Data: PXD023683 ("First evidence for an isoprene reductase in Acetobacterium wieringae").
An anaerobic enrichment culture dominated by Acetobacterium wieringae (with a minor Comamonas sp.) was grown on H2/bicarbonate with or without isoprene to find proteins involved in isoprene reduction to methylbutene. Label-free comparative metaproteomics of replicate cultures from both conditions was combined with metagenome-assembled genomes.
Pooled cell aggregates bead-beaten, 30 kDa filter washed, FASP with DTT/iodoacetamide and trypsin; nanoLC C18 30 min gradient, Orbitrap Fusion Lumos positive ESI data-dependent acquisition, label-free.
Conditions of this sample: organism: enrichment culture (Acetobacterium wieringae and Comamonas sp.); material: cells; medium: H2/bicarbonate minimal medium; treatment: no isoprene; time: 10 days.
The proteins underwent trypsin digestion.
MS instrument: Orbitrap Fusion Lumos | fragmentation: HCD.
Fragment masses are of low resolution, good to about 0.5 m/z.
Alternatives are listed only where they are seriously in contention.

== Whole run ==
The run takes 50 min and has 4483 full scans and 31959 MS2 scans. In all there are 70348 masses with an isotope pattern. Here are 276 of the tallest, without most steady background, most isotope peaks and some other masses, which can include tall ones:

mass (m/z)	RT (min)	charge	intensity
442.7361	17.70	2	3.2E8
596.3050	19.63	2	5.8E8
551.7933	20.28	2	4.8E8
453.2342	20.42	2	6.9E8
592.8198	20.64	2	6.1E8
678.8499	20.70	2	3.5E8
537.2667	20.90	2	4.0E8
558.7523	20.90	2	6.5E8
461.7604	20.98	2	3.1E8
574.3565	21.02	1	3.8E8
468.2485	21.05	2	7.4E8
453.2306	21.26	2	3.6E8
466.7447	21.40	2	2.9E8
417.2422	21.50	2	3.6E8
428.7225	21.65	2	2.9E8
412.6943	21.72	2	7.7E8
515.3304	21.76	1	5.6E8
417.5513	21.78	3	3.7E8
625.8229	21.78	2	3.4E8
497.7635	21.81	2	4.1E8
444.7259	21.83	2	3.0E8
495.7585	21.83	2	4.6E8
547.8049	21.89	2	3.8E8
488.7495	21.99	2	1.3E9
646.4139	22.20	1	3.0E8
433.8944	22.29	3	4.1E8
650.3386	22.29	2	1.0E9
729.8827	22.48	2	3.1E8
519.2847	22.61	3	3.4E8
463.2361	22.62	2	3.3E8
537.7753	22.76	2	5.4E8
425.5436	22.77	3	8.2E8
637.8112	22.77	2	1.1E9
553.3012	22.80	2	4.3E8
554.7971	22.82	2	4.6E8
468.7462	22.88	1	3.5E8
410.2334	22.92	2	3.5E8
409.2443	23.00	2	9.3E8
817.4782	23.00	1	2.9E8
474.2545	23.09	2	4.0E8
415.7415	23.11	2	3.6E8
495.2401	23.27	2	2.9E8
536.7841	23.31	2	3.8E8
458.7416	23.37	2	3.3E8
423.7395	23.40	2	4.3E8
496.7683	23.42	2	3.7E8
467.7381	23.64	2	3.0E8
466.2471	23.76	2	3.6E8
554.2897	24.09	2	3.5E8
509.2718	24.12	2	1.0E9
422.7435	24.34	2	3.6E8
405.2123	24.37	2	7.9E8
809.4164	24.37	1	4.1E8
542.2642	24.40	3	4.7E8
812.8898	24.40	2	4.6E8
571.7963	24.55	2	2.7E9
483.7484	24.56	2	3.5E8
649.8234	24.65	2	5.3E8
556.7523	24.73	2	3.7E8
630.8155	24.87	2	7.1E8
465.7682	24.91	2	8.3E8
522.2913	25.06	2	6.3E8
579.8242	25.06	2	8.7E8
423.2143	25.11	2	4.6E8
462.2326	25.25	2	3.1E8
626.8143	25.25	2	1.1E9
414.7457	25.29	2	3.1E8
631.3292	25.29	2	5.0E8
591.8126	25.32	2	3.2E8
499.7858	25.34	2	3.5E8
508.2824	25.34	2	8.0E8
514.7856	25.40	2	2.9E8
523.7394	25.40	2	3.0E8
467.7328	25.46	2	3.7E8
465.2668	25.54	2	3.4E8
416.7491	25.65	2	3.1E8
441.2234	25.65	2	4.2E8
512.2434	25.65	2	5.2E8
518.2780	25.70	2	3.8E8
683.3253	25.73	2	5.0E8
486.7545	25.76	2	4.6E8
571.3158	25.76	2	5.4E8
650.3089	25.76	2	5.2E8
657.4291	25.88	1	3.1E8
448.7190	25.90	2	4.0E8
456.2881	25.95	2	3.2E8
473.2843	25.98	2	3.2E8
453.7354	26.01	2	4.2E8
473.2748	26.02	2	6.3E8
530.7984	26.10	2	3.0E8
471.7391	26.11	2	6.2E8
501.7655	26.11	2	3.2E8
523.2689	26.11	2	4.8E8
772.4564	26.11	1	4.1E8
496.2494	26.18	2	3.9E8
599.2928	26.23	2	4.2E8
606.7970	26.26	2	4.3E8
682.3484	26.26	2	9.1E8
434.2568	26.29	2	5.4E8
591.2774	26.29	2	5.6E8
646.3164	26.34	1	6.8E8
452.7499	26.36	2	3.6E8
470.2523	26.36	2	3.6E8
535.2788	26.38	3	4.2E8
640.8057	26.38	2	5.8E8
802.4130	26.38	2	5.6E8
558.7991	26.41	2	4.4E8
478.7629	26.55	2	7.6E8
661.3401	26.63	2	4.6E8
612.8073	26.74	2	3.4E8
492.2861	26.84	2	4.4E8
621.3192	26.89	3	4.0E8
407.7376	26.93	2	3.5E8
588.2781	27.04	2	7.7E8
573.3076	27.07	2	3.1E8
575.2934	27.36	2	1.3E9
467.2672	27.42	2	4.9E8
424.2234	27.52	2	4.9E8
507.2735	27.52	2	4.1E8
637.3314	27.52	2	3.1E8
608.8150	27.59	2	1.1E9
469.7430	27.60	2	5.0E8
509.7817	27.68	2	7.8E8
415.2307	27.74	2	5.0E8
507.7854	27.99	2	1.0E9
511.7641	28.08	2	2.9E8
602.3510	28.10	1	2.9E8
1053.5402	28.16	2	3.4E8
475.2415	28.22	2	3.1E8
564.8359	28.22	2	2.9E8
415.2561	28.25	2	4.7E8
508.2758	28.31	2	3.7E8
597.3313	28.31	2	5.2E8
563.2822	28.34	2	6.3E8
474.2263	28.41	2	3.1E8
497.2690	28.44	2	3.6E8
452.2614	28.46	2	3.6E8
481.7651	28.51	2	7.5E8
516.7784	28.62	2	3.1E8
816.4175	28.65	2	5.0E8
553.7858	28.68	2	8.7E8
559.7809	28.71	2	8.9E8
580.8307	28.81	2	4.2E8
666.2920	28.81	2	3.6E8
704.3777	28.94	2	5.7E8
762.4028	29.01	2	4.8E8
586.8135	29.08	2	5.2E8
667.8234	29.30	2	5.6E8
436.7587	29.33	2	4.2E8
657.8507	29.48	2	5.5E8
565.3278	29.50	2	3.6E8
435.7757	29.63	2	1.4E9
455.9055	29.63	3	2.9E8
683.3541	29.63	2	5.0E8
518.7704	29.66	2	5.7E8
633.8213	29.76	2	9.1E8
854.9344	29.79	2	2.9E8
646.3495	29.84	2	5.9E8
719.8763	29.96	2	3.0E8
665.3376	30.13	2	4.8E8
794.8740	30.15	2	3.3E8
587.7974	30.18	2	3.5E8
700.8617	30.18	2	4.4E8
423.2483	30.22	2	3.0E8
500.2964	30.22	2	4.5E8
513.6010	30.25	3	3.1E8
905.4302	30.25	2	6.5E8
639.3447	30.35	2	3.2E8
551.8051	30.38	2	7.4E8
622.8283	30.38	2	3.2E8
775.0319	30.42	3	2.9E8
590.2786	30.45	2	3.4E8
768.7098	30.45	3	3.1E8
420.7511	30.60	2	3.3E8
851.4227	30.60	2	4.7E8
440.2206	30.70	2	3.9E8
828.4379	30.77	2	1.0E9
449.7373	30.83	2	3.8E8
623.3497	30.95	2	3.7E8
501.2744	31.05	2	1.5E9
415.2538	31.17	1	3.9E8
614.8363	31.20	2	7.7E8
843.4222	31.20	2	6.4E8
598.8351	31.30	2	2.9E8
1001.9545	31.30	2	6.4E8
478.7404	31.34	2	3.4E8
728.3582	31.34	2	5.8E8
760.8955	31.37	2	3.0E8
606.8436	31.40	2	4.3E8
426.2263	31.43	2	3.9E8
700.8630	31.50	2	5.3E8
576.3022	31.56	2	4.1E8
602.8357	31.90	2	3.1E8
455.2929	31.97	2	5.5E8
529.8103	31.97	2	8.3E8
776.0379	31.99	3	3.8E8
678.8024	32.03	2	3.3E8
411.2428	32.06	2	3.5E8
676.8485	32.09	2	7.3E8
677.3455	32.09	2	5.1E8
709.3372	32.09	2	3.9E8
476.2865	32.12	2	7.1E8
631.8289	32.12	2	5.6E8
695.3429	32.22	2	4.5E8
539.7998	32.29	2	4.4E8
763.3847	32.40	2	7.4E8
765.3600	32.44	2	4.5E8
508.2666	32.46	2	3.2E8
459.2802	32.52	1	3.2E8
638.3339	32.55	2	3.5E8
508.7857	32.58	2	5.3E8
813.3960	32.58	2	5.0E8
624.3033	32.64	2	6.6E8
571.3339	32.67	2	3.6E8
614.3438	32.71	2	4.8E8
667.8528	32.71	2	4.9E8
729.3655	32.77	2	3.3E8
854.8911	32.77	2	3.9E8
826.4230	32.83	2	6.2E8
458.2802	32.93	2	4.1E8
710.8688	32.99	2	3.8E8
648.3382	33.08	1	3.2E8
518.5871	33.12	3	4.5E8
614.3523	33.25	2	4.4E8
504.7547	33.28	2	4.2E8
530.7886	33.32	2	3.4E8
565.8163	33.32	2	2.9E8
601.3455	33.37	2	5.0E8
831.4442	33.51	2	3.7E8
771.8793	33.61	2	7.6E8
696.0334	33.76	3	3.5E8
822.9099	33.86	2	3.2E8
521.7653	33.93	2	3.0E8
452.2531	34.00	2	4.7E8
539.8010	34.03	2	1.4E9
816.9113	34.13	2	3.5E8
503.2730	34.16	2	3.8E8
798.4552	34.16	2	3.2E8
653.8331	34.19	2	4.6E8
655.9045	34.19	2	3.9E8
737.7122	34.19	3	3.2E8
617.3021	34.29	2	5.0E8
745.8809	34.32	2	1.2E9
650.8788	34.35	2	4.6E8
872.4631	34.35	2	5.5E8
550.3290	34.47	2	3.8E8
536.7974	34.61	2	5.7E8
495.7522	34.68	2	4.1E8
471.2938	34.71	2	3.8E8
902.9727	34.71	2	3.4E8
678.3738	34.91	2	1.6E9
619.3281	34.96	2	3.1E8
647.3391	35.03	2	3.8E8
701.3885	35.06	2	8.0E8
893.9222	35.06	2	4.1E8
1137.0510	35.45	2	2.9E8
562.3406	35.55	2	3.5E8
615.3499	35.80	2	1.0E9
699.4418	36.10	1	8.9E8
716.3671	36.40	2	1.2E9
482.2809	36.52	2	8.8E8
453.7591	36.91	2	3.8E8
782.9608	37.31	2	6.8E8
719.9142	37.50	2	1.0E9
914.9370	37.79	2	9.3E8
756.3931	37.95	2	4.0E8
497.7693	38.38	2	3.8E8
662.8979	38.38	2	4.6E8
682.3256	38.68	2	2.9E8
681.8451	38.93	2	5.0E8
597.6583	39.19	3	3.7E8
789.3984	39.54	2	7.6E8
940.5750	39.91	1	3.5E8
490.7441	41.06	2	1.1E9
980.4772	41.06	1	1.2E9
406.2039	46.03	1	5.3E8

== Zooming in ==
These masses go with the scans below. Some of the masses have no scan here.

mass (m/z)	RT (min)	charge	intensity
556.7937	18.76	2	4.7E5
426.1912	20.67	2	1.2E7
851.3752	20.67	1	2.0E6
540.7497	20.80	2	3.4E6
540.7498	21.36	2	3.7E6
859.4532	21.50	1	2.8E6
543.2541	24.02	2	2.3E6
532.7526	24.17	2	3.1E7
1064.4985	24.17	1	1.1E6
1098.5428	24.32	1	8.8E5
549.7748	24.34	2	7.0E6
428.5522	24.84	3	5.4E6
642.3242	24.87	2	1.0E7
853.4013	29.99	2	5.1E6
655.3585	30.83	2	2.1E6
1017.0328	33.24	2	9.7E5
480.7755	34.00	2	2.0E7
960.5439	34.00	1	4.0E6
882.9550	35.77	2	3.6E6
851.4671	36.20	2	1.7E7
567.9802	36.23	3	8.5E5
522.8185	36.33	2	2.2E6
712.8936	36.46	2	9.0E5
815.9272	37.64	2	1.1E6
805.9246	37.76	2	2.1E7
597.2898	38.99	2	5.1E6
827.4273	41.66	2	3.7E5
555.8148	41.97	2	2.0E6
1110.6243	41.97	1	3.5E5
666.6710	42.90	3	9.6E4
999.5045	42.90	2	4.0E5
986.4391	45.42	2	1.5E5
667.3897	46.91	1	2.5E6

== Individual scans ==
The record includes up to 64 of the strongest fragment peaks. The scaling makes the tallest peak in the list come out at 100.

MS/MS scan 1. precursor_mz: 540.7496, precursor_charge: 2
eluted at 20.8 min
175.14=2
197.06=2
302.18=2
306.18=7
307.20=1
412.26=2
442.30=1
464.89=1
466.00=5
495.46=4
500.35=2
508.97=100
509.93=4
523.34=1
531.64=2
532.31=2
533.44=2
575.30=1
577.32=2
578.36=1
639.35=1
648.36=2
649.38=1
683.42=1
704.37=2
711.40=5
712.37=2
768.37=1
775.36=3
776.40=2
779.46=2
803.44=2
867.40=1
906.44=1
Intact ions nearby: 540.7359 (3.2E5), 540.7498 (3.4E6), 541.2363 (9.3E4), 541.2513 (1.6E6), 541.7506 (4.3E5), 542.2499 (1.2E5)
Annotated peaks:
306.18  y2
775.36  b7
531.64  precursor-H2O^2+
776.40  b7 isotope
What it could be: {"GRVEGM[Oxidation]EMR": "very likely, 90%"}

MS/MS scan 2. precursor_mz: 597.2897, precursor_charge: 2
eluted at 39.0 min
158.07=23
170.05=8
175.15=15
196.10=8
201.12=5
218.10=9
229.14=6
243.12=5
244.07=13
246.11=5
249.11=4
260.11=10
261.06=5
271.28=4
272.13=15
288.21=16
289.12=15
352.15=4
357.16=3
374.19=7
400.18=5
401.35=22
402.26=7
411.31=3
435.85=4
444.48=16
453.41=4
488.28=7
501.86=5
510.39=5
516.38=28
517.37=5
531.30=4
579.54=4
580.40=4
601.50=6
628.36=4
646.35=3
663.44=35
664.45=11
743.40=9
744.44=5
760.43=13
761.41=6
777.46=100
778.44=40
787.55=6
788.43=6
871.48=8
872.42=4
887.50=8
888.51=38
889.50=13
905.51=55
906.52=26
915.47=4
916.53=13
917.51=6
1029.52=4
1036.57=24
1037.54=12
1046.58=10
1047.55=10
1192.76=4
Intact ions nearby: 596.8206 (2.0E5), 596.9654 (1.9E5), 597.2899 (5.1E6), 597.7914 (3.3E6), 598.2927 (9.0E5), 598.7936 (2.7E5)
Annotated peaks:
175.15  y1
288.21  y2
401.35  y3
516.38  y4
663.44  y5
777.46  y6
905.51  y7
453.41  y7^2+
1036.57  y8
158.07  b1
289.12  b2
531.30  b4
646.35  y5-NH3
760.43  y6-NH3
887.50  y7-H2O
444.48  y7-H2O^2+
272.13  b2-NH3
400.18  b3-NH3
888.51  y7-NH3 or b7-H2O
402.26  y3 isotope
517.37  y4 isotope
664.45  y5 isotope
761.41  y6-NH3 isotope
778.44  y6 isotope
906.52  y7 isotope
1037.54  y8 isotope
What it could be: {"[Carbamyl]-NMQNFDLLR": "likely, 80%"}

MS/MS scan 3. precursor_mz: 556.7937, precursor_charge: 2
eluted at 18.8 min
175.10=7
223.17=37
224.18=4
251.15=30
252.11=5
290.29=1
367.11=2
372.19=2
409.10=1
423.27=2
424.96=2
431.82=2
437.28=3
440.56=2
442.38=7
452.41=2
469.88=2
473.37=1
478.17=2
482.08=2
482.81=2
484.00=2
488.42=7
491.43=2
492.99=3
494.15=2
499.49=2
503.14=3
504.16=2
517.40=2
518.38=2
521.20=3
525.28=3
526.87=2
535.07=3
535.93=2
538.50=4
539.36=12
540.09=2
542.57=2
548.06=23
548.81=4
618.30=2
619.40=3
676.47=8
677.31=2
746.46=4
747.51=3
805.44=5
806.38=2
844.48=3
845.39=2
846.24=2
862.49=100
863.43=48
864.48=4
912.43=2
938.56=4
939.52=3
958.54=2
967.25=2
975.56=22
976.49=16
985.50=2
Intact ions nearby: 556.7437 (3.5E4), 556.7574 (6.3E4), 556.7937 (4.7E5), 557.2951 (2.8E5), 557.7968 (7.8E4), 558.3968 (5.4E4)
Annotated peaks:
175.10  y1
518.38  y5
619.40  y6
676.47  y7
805.44  y8
862.49  y9
431.82  y9^2+
975.56  y10
488.42  y10^2+
251.15  b2
437.28  b4
938.56  b10
844.48  y9-H2O
223.17  a2
548.06  precursor-H2O^2+
677.31  y7 isotope
806.38  y8 isotope
863.43  y9 isotope
939.52  b10 isotope
976.49  y10 isotope
What it could be: {"HIGEGTGTGKR": "near certain, 99%"}

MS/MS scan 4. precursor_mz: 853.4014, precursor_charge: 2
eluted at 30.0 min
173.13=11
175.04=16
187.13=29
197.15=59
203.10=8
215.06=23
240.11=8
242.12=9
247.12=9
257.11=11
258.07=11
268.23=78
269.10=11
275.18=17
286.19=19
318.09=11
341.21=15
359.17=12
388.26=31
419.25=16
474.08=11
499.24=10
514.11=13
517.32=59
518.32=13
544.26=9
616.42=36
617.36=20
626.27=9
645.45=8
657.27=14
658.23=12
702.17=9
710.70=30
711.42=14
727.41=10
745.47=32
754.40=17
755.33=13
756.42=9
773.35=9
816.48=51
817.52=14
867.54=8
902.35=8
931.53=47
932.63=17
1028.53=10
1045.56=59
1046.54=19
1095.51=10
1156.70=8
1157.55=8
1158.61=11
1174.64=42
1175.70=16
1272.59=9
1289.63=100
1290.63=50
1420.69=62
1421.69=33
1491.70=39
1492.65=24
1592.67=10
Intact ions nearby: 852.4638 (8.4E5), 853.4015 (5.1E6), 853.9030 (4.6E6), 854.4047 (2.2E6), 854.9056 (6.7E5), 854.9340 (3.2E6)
Annotated peaks:
275.18  y2
388.26  y3
517.32  y4
616.42  y5
745.47  y6
816.48  y7
931.53  y8
1045.56  y9
1174.64  y10
1289.63  y11
645.45  y11^2+
1420.69  y12
1491.70  y13
1592.67  y14
215.06  b2
286.19  b3
257.11  y2-H2O
499.24  y4-H2O
727.41  y6-H2O
1028.53  y9-NH3
1272.59  y11-NH3
197.15  b2-H2O
268.23  b3-H2O
187.13  a2
518.32  y4 isotope
817.52  y7 isotope
932.63  y8 isotope
1046.54  y9 isotope
1175.70  y10 isotope
1290.63  y11 isotope
1421.69  y12 isotope
1492.65  y13 isotope
What it could be: {"ITAMDENDAEVELQK": "near certain, 99%"}

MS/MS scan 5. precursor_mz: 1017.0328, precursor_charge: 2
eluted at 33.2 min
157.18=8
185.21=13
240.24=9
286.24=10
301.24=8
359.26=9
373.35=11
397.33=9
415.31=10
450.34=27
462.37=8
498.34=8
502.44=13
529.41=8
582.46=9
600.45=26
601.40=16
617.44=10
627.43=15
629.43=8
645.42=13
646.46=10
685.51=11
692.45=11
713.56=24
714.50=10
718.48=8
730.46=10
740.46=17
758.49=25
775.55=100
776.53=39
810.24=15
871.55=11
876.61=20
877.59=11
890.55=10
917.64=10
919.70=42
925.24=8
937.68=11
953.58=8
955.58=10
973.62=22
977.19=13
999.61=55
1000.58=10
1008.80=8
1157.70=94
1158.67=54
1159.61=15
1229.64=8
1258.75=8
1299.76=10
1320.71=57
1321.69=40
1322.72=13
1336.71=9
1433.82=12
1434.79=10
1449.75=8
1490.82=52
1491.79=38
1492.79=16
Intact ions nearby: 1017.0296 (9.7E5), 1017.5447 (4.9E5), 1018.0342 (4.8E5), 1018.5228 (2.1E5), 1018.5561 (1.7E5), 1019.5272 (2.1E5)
Annotated peaks:
450.34  y4
775.55  y7
890.55  y8
1157.70  y11
1320.71  y12
1433.82  y13
1490.82  y14
810.24  y15^2+
925.24  y17^2+
185.21  b2
286.24  b3
415.31  b4
600.45  b6
713.56  b7
876.61  b8
973.62  b9
1258.75  b12
758.49  y7-NH3
397.33  b4-H2O
582.46  b6-H2O
955.58  b9-H2O
685.51  a7
714.50  b7 isotope
776.53  y7 isotope
877.59  b8 isotope
1158.67  y11 isotope
1321.69  y12 isotope
1434.79  y13 isotope
1491.79  y14 isotope
What it could be: {"AITEKGIYPAVDPLDSTSR": "near certain, 99%"}

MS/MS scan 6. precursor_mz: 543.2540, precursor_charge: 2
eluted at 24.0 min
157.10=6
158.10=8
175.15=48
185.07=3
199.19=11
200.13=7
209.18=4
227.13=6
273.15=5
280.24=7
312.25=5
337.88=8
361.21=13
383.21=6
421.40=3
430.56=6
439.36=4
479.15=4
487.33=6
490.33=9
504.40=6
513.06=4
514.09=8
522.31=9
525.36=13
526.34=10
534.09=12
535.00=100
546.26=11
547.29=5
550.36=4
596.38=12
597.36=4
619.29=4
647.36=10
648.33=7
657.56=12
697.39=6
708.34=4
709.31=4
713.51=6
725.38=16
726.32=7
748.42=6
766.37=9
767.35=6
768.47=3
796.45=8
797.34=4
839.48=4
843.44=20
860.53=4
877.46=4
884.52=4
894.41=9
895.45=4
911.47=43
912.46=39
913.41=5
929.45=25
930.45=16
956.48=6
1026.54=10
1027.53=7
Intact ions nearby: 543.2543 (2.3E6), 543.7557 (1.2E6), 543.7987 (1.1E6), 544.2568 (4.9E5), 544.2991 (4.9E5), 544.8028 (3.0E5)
Annotated peaks:
175.15  y1
361.21  y3
490.33  y4
619.29  y5
766.37  y6
929.45  y7
596.38  b4
725.38  b5
796.45  b6
911.47  b7
157.10  y1-H2O
158.10  y1-NH3
273.15  y2-NH3
748.42  y6-H2O
708.34  b5-NH3
894.41  b7-NH3
439.36  a3
697.39  a5
534.09  precursor-H2O^2+
597.36  b4 isotope
726.32  b5 isotope
767.35  y6 isotope
797.34  b6 isotope
895.45  b7-NH3 isotope
930.45  y7 isotope
What it could be: {"RYFEEADR": "near certain, 99%"}

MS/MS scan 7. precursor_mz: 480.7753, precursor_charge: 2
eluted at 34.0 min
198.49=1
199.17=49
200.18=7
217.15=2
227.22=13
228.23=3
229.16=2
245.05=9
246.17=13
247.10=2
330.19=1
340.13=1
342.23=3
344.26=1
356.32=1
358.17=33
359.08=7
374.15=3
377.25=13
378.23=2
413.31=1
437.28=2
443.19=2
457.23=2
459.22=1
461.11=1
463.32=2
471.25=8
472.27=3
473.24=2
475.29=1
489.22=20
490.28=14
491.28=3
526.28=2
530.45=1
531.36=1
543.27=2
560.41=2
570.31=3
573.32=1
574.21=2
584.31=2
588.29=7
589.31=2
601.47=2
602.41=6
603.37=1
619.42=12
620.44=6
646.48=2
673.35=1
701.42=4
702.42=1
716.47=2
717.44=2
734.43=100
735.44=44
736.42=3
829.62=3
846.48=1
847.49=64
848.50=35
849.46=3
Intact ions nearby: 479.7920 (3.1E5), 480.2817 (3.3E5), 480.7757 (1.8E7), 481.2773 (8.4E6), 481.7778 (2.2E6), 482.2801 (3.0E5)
Annotated peaks:
246.17  y2
377.25  y3
619.42  y5
734.43  y6
847.49  y7
227.22  b2
342.23  b3
471.25  b4
602.41  y5-NH3
716.47  y6-H2O
717.44  y6-NH3
829.62  y7-H2O
199.17  a2
378.23  y3 isotope
472.27  b4 isotope
603.37  y5-NH3 isotope
620.44  y5 isotope
735.44  y6 isotope
848.50  y7 isotope
What it could be: {"ILDELMVK": "near certain, 99%"}

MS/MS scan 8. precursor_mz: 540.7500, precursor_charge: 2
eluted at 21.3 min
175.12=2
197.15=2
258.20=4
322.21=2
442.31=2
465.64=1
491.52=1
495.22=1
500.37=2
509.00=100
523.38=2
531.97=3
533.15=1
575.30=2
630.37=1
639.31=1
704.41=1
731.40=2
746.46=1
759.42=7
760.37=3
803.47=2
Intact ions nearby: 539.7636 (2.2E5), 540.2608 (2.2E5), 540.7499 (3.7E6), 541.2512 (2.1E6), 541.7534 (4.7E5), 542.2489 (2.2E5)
Annotated peaks:
175.12  y1
322.21  y2
442.31  b4
630.37  b6
759.42  b7
197.15  b2-NH3
731.40  a7
531.97  precursor-H2O^2+
760.37  b7 isotope
What it could be: {"GRVEGMEM[Oxidation]R": "very likely, 90%"}

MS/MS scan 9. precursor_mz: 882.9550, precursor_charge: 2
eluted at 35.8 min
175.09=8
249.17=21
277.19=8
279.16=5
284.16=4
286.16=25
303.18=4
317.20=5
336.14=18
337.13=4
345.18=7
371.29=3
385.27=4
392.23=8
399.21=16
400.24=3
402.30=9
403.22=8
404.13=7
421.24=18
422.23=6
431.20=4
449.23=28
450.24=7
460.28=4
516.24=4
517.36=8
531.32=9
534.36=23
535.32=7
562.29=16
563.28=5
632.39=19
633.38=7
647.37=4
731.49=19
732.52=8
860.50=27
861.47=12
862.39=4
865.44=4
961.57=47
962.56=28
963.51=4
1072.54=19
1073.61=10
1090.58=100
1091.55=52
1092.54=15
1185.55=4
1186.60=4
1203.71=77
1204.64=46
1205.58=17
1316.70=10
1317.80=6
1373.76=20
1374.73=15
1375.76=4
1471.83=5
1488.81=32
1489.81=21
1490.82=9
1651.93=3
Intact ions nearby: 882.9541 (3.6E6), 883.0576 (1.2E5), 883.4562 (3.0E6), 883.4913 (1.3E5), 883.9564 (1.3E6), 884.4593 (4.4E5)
Annotated peaks:
175.09  y1
303.18  y2
402.30  y3
531.32  y4
632.39  y5
731.49  y6
860.50  y7
961.57  y8
1090.58  y9
1203.71  y10
1316.70  y11
1373.76  y12
1488.81  y13
1651.93  y14
277.19  b2
392.23  b3
449.23  b4
562.29  b5
286.16  y2-NH3
385.27  y3-NH3
1072.54  y9-H2O
1185.55  y10-H2O
1471.83  y13-NH3
431.20  b4-H2O
249.17  a2
421.24  a4
534.36  a5
647.37  a6
450.24  b4 isotope
563.28  b5 isotope
633.38  y5 isotope
732.52  y6 isotope
861.47  y7 isotope
962.56  y8 isotope
1073.61  y9-H2O isotope
1091.55  y9 isotope
1204.64  y10 isotope
1317.80  y11 isotope
1374.73  y12 isotope
1489.81  y13 isotope
What it could be: {"IYDGLIETEVTEVQR": "near certain, 99%"}

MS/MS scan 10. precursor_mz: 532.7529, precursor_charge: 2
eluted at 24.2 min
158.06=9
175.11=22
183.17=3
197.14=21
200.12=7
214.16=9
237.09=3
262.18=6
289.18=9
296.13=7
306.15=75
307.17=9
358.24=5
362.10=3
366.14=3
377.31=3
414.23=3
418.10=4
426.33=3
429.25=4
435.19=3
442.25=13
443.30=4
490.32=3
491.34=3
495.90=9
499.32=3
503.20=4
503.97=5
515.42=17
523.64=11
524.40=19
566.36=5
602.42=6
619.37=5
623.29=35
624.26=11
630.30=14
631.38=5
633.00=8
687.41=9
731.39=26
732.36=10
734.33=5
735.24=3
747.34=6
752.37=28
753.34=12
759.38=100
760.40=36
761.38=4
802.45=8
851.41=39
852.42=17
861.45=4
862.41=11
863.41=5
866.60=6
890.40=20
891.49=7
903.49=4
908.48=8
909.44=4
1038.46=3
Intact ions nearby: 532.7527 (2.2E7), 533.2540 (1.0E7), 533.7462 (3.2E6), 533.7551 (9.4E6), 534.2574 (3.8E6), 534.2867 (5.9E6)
Relative to scan 8, this peptide measures about 15.99 Da lighter. The peaks in common include that scan's b4, b6, b7 and y1. Shifted by that mass: scan 8's y2 to 306.15.
Annotated peaks:
175.11  y1
306.15  y2
435.19  y3
566.36  y4
623.29  y5
752.37  y6
851.41  y7
426.33  y7^2+
214.16  b2
442.25  b4
499.32  b5
630.30  b6
759.38  b7
890.40  b8
158.06  y1-NH3
289.18  y2-NH3
418.10  y3-NH3
734.33  y6-H2O
197.14  b2-NH3
296.13  b3-NH3
414.23  a4
602.42  a6
731.39  a7
862.41  a8
523.64  precursor-H2O^2+
443.30  b4 isotope
624.26  y5 isotope
631.38  b6 isotope
753.34  y6 isotope
760.40  b7 isotope
852.42  y7 isotope
891.49  b8 isotope
What it could be: {"GRVEGMEMR": "near certain, 99%"}

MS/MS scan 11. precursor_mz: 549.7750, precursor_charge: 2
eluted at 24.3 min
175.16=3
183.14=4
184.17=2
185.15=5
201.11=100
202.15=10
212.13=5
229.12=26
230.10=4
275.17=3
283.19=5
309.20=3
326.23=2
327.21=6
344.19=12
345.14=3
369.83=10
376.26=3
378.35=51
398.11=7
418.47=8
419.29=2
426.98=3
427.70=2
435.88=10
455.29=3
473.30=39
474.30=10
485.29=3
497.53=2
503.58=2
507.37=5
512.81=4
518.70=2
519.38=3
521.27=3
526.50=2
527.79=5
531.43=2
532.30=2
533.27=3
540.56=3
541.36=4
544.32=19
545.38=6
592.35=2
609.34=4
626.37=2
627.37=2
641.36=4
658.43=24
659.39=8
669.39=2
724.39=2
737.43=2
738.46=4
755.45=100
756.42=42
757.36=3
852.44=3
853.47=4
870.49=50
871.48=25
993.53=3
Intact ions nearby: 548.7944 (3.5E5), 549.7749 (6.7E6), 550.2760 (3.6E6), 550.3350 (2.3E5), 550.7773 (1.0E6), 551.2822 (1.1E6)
Annotated peaks:
275.17  y3
376.26  y4
473.30  y5
544.32  y6
658.43  y7
755.45  y8
378.35  y8^2+
870.49  y9
435.88  y9^2+
229.12  b2
344.19  b3
626.37  b6
455.29  y5-H2O
641.36  y7-NH3
737.43  y8-H2O
738.46  y8-NH3
852.44  y9-H2O
326.23  b3-H2O
609.34  b6-NH3
201.11  a2
474.30  y5 isotope
545.38  y6 isotope
659.39  y7 isotope
756.42  y8 isotope
871.48  y9 isotope
What it could be: {"DIDPNAPTGAK": "near certain, 99%"}

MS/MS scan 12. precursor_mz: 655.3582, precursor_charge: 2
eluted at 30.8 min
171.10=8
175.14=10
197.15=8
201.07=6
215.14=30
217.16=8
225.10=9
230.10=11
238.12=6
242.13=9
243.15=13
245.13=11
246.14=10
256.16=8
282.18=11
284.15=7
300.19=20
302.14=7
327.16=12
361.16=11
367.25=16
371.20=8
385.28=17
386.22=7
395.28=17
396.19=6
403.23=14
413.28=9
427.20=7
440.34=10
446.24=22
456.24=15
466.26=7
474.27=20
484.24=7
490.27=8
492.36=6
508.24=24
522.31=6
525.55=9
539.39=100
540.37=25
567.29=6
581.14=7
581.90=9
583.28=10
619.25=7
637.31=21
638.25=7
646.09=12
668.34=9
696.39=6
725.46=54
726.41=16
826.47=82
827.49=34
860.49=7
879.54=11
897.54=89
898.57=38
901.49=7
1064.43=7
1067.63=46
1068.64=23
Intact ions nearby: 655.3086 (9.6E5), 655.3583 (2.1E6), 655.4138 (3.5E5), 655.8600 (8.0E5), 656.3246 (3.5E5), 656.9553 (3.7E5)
Annotated peaks:
175.14  y1
539.39  y5
668.34  y6
725.46  y7
826.47  y8
897.54  y9
1067.63  y11
243.15  b2
300.19  b3
413.28  b4
484.24  b5
327.16  y3-H2O
522.31  y5-NH3
879.54  y9-H2O
225.10  b2-H2O
282.18  b3-H2O
395.28  b4-H2O
466.26  b5-H2O
567.29  b6-H2O
215.14  a2
385.28  a4
456.24  a5
396.19  b4-H2O isotope
540.37  y5 isotope
726.41  y7 isotope
827.49  y8 isotope
898.57  y9 isotope
1068.64  y11 isotope
What it could be: {"EIGLATGEPPVAR": "near certain, 99%"}

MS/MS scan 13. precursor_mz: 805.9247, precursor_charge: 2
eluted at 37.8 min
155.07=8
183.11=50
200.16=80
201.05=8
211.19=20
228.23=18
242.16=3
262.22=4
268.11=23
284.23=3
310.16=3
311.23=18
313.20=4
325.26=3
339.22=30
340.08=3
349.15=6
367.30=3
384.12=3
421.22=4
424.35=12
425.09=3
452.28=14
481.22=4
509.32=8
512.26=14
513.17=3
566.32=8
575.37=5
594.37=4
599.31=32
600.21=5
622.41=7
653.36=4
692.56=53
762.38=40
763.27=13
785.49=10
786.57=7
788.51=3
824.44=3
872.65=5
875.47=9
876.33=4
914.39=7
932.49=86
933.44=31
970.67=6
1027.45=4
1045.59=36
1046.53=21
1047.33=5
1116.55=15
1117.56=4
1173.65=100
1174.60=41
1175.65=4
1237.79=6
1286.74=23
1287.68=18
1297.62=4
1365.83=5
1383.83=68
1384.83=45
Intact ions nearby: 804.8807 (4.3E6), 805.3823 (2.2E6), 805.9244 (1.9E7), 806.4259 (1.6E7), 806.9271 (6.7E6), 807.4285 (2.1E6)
Annotated peaks:
262.22  y2
349.15  y3
512.26  y4
599.31  y5
762.38  y6
875.47  y7
932.49  y8
1045.59  y9
1116.55  y10
1173.65  y11
1286.74  y12
1383.83  y13
692.56  y13^2+
228.23  b2
325.26  b3
566.32  b6
914.39  y8-H2O
1365.83  y13-H2O
211.19  b2-NH3
421.22  b4-NH3
200.16  a2
513.17  y4 isotope
600.21  y5 isotope
763.27  y6 isotope
876.33  y7 isotope
933.44  y8 isotope
1046.53  y9 isotope
1117.56  y10 isotope
1174.60  y11 isotope
1287.68  y12 isotope
1384.83  y13 isotope
What it could be: {"NIPLGAIGIYSYSDK": "near certain, 99%"}

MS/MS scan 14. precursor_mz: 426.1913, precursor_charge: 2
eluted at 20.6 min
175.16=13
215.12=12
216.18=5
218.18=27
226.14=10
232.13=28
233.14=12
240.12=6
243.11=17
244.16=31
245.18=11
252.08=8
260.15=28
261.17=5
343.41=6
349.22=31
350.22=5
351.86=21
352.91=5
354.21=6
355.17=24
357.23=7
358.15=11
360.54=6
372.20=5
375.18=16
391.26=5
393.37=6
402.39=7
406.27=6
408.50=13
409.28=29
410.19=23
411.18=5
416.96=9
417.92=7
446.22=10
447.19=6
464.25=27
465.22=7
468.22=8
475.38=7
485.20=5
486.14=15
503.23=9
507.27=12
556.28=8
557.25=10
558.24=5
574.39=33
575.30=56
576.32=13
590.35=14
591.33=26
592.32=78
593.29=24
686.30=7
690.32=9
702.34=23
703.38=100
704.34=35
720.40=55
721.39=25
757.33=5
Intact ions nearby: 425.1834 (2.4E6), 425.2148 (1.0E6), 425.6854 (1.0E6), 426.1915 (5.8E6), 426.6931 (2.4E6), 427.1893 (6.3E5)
Annotated peaks:
218.18  y2
349.22  y3
464.25  y4
592.32  y5
720.40  y6
260.15  b2
503.23  b4
446.22  y4-H2O
575.30  y5-NH3
702.34  y6-H2O
703.38  y6-NH3
243.11  b2-NH3
485.20  b4-H2O
486.14  b4-NH3
232.13  a2
350.22  y3 isotope
465.22  y4 isotope
576.32  y5-NH3 isotope
593.29  y5 isotope
704.34  y6-NH3 isotope
721.39  y6 isotope
What it could be: {"MQQDMAK": "very likely, 90%"}

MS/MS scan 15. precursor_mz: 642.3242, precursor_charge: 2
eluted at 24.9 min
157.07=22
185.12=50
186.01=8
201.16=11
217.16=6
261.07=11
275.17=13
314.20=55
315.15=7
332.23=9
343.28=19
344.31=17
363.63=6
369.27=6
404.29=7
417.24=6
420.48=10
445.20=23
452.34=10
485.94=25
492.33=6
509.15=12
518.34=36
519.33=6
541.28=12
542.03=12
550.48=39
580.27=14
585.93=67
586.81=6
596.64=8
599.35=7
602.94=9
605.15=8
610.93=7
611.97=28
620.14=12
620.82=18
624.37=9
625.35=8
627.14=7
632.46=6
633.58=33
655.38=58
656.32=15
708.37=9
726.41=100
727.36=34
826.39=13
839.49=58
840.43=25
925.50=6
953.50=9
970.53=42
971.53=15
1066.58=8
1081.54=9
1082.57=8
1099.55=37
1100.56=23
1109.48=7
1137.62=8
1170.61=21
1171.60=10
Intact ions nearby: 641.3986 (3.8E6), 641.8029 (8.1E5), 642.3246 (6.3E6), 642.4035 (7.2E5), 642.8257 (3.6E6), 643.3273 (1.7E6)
Annotated peaks:
275.17  y3
404.29  y4
518.34  y5
655.38  y6
726.41  y7
363.63  y7^2+
839.49  y8
420.48  y8^2+
970.53  y9
485.94  y9^2+
1099.55  y10
550.48  y10^2+
1170.61  y11
585.93  y11^2+
185.12  b2
314.20  b3
445.20  b4
1066.58  b10
1137.62  b11
201.16  y2-NH3
708.37  y7-H2O
953.50  y9-NH3
1081.54  y10-H2O
157.07  a2
417.24  a4
541.28  b5-NH3 or y10-H2O^2+
633.58  precursor-H2O^2+
519.33  y5 isotope
656.32  y6 isotope
727.36  y7 isotope
840.43  y8 isotope
971.53  y9 isotope
1100.56  y10 isotope
1171.60  y11 isotope
What it could be: {"IAEMIAHNEGAK": "near certain, 99%"}

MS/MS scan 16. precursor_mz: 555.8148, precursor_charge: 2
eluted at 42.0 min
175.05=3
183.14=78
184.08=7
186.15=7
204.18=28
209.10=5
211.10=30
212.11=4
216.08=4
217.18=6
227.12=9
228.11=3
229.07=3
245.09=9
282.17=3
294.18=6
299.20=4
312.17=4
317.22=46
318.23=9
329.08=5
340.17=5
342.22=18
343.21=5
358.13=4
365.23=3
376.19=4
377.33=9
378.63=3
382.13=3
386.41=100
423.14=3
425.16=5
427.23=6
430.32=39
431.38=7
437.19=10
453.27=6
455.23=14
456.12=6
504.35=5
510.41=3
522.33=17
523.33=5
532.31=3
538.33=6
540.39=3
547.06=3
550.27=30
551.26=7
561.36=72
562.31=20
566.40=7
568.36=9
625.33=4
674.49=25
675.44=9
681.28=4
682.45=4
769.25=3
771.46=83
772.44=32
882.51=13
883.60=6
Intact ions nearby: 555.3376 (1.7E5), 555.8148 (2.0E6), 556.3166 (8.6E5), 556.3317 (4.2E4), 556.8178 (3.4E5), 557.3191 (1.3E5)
Annotated peaks:
204.18  y2
317.22  y3
430.32  y4
561.36  y5
674.49  y6
771.46  y7
386.41  y7^2+
211.10  b2
340.17  b3
437.19  b4
550.27  b5
681.28  b6
186.15  y2-H2O
299.20  y3-H2O
882.51  y8-H2O
532.31  b5-H2O
183.14  a2
312.17  a3
522.33  a5
431.38  y4 isotope
551.26  b5 isotope
562.31  y5 isotope
675.44  y6 isotope
772.44  y7 isotope
883.60  y8-H2O isotope
What it could be: {"[Gln->pyro-Glu]-QVEPIMILGK": "near certain, 99%"}

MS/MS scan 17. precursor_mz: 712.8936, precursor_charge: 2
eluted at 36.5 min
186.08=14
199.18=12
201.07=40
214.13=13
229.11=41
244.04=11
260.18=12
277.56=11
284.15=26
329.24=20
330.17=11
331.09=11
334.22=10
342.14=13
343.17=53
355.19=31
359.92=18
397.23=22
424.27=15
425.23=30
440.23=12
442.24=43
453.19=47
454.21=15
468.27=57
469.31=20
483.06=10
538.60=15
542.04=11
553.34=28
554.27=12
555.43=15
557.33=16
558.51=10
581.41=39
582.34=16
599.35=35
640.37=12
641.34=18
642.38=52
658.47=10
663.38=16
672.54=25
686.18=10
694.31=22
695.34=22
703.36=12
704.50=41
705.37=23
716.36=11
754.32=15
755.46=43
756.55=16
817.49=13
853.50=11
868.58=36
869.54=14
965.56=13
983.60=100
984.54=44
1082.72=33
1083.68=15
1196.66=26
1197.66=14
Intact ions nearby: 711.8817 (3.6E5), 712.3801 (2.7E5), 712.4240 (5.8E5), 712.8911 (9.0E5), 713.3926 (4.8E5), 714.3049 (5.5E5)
Annotated peaks:
284.15  y2
355.19  y3
555.43  y5
642.38  y6
755.46  y7
868.58  y8
983.60  y9
1082.72  y10
542.04  y10^2+
1196.66  y11
229.11  b2
343.17  b3
557.33  b5
853.50  b8-NH3
201.07  a2
424.27  b4-H2O or y4-H2O
425.23  b4-NH3 or y4-NH3
442.24  y4 or b4
965.56  b9-H2O or y9-H2O
756.55  y7 isotope
869.54  y8 isotope
984.54  y9 isotope
1083.68  y10 isotope
1197.66  y11 isotope
What it could be: {"DLNVDLLSISAHK": "near certain, 99%"}

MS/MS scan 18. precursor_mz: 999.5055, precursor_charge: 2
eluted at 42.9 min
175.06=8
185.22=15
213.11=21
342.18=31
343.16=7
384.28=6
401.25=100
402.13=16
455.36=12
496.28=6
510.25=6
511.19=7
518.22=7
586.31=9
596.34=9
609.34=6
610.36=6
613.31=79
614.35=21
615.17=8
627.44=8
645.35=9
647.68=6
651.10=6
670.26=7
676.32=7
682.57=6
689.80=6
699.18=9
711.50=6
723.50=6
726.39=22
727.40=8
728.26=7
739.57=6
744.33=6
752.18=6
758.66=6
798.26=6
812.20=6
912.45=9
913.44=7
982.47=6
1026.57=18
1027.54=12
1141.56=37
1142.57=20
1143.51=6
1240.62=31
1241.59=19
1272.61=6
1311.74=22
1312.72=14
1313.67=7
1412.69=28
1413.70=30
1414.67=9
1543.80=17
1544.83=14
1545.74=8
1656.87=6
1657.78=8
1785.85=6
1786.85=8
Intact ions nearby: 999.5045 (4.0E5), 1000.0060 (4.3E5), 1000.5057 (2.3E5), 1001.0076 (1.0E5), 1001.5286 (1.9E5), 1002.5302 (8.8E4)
Annotated peaks:
175.06  y1
401.25  y3
613.31  y5
726.39  y6
912.45  y7
1026.57  y8
1141.56  y9
1240.62  y10
1311.74  y11
1412.69  y12
1543.80  y13
1656.87  y14
1785.85  y15
213.11  b2
342.18  b3
455.36  b4
586.31  b5
1272.61  b11
384.28  y3-NH3
596.34  y5-NH3
185.22  a2
402.13  y3 isotope
614.35  y5 isotope
727.40  y6 isotope
1027.54  y8 isotope
1142.57  y9 isotope
1241.59  y10 isotope
1312.72  y11 isotope
1413.70  y12 isotope
1544.83  y13 isotope
1657.78  y14 isotope
1786.85  y15 isotope
What it could be: {"IVELMTAVDNWIPDPER": "near certain, 99%"}

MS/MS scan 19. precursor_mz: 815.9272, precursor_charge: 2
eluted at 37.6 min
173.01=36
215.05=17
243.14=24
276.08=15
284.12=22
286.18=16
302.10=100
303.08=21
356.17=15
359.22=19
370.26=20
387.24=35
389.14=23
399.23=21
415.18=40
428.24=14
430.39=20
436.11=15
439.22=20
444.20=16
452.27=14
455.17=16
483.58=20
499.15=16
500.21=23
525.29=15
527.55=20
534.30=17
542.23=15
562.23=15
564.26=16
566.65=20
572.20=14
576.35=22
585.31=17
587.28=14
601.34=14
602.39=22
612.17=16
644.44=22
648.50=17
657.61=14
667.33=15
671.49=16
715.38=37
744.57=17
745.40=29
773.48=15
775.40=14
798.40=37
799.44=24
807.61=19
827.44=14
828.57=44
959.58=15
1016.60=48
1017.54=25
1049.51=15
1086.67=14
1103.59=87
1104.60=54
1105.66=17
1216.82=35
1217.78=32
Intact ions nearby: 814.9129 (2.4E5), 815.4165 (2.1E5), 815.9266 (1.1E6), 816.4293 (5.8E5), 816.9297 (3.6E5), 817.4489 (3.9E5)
Annotated peaks:
359.22  y3
430.39  y4
601.34  y6
715.38  y7
828.57  y8
959.58  y9
1016.60  y10
1103.59  y11
1216.82  y12
173.01  b2
302.10  b3
415.18  b4
243.14  y2-NH3
284.12  b3-H2O
387.24  a4
500.21  a5
587.28  a6
775.40  a8
1017.54  y10 isotope
1104.60  y11 isotope
1217.78  y12 isotope
What it could be: {"GDEILSGMINGNAVLK": "near certain, 99%"}

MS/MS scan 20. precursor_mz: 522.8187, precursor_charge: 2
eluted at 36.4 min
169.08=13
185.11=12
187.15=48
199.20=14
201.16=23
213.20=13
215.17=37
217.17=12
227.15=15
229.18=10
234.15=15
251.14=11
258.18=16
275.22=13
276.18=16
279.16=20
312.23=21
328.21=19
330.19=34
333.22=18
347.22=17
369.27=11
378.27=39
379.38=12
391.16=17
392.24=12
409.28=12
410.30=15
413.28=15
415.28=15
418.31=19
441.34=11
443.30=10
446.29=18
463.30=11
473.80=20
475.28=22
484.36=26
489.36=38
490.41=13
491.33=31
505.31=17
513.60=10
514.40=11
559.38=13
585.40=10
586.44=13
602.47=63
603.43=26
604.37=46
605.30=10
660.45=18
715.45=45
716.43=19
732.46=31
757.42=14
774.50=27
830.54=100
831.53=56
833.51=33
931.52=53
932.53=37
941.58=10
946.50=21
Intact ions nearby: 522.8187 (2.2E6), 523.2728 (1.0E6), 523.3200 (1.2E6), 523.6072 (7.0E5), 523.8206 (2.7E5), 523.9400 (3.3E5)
Annotated peaks:
234.15  y2
347.22  y3
418.31  y4
489.36  y5
602.47  y6
715.45  y7
830.54  y8
931.52  y9
215.17  b2
330.19  b3
443.30  b4
217.17  y2-NH3
585.40  y6-NH3
312.23  b3-H2O
187.15  a2
415.28  a4
490.41  y5 isotope
603.43  y6 isotope
716.43  y7 isotope
831.53  y8 isotope
932.53  y9 isotope
What it could be: {"LTDIIAAISK": "near certain, 99%"}

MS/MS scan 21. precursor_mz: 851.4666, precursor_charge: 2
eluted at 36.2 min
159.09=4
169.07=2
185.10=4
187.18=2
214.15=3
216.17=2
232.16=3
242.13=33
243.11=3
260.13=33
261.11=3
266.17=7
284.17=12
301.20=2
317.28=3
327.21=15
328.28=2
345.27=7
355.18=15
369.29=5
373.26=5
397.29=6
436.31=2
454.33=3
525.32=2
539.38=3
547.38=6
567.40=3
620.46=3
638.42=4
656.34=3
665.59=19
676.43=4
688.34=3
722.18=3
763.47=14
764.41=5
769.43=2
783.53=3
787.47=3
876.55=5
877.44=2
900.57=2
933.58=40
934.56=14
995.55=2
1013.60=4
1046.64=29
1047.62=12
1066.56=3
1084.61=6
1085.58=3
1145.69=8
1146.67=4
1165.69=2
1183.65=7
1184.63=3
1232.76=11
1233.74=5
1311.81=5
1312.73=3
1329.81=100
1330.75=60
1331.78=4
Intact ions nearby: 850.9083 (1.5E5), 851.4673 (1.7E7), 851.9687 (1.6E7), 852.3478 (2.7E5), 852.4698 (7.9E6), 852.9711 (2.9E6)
Annotated peaks:
317.28  y3
547.38  y5
676.43  y6
763.47  y7
876.55  y8
933.58  y9
1046.64  y10
1145.69  y11
1232.76  y12
1329.81  y13
665.59  y13^2+
159.09  b2
260.13  b3
373.26  b4
656.34  b7
769.43  b8
1311.81  y13-H2O
242.13  b3-H2O
355.18  b4-H2O
539.38  b6-H2O
638.42  b7-H2O
232.16  a3
345.27  a4
764.41  y7 isotope
877.44  y8 isotope
934.56  y9 isotope
1047.62  y10 isotope
1146.67  y11 isotope
1233.74  y12 isotope
1330.75  y13 isotope
What it could be: {"TGTIPSVIGLSETEAVK": "near certain, 99%"}

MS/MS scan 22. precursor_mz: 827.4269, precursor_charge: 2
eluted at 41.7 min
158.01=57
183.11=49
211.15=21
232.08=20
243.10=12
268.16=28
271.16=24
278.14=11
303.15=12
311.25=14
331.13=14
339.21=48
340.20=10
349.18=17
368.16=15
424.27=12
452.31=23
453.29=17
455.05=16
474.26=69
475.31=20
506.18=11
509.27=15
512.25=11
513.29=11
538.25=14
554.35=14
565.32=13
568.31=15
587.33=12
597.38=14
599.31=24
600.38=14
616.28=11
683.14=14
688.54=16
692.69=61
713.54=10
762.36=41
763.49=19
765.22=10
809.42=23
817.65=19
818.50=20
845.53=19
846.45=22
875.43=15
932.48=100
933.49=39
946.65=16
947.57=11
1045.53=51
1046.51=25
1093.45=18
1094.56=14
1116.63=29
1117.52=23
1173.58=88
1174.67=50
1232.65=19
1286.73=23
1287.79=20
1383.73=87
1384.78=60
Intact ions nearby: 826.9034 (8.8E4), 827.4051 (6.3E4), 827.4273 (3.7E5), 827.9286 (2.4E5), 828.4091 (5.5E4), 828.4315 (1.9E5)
Relative to scan 13, this peptide measures about 43.00 Da heavier. Recurring here: that scan's y7, y8, y9, y10, y11, y12, y13 and y13^2+. Moved by the same mass: that scan's b2 to 271.16, b3 to 368.16.
Annotated peaks:
349.18  y3
512.25  y4
599.31  y5
762.36  y6
875.43  y7
932.48  y8
1045.53  y9
1116.63  y10
1173.58  y11
587.33  y11^2+
1286.73  y12
1383.73  y13
692.69  y13^2+
158.01  b1
271.16  b2
368.16  b3
538.25  b5
243.10  a2
818.50  precursor-H2O^2+
763.49  y6 isotope
933.49  y8 isotope
1046.51  y9 isotope
1117.52  y10 isotope
1174.67  y11 isotope
1287.79  y12 isotope
1384.78  y13 isotope
What it could be: {"[Carbamyl]-NIPLGAIGIYSYSDK": "very likely, 90%"}

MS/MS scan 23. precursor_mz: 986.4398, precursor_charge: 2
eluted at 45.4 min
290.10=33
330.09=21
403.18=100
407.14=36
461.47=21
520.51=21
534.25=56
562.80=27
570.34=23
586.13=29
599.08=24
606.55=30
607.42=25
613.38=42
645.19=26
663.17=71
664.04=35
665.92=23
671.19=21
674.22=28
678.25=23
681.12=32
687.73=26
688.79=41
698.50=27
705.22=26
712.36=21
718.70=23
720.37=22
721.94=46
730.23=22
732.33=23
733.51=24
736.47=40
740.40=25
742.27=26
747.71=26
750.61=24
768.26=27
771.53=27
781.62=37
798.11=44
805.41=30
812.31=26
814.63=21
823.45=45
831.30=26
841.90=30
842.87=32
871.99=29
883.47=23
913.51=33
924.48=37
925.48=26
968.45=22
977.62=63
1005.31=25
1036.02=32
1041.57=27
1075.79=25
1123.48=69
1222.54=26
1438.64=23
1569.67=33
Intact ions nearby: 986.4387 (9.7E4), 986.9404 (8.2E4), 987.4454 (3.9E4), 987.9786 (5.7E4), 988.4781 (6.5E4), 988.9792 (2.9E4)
Annotated peaks: none made
What it could be: none found

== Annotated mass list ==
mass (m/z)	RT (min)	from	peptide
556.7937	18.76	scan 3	HIGEGTGTGKR
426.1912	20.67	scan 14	MQQDMAK
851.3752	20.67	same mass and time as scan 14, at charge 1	MQQDMAK
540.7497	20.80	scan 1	GRVEGM[Oxidation]EMR
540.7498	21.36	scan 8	GRVEGMEM[Oxidation]R
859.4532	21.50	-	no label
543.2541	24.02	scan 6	RYFEEADR
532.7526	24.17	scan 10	GRVEGMEMR
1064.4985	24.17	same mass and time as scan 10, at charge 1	GRVEGMEMR
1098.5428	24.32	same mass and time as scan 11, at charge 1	DIDPNAPTGAK
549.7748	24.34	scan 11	DIDPNAPTGAK
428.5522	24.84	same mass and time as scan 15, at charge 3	IAEMIAHNEGAK
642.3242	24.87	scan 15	IAEMIAHNEGAK
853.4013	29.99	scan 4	ITAMDENDAEVELQK
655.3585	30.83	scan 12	EIGLATGEPPVAR
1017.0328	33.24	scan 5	AITEKGIYPAVDPLDSTSR
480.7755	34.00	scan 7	ILDELMVK
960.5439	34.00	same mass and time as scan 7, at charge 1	ILDELMVK
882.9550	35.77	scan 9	IYDGLIETEVTEVQR
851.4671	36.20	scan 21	TGTIPSVIGLSETEAVK
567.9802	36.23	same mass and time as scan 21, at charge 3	TGTIPSVIGLSETEAVK
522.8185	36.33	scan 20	LTDIIAAISK
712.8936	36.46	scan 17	DLNVDLLSISAHK
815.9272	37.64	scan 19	GDEILSGMINGNAVLK
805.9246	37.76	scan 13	NIPLGAIGIYSYSDK
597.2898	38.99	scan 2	[Carbamyl]-NMQNFDLLR (uncertain)
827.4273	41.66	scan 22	[Carbamyl]-NIPLGAIGIYSYSDK
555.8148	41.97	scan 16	[Gln->pyro-Glu]-QVEPIMILGK
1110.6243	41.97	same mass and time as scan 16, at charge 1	[Gln->pyro-Glu]-QVEPIMILGK
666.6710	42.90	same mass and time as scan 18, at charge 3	IVELMTAVDNWIPDPER
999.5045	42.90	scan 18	IVELMTAVDNWIPDPER
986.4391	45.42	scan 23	no label
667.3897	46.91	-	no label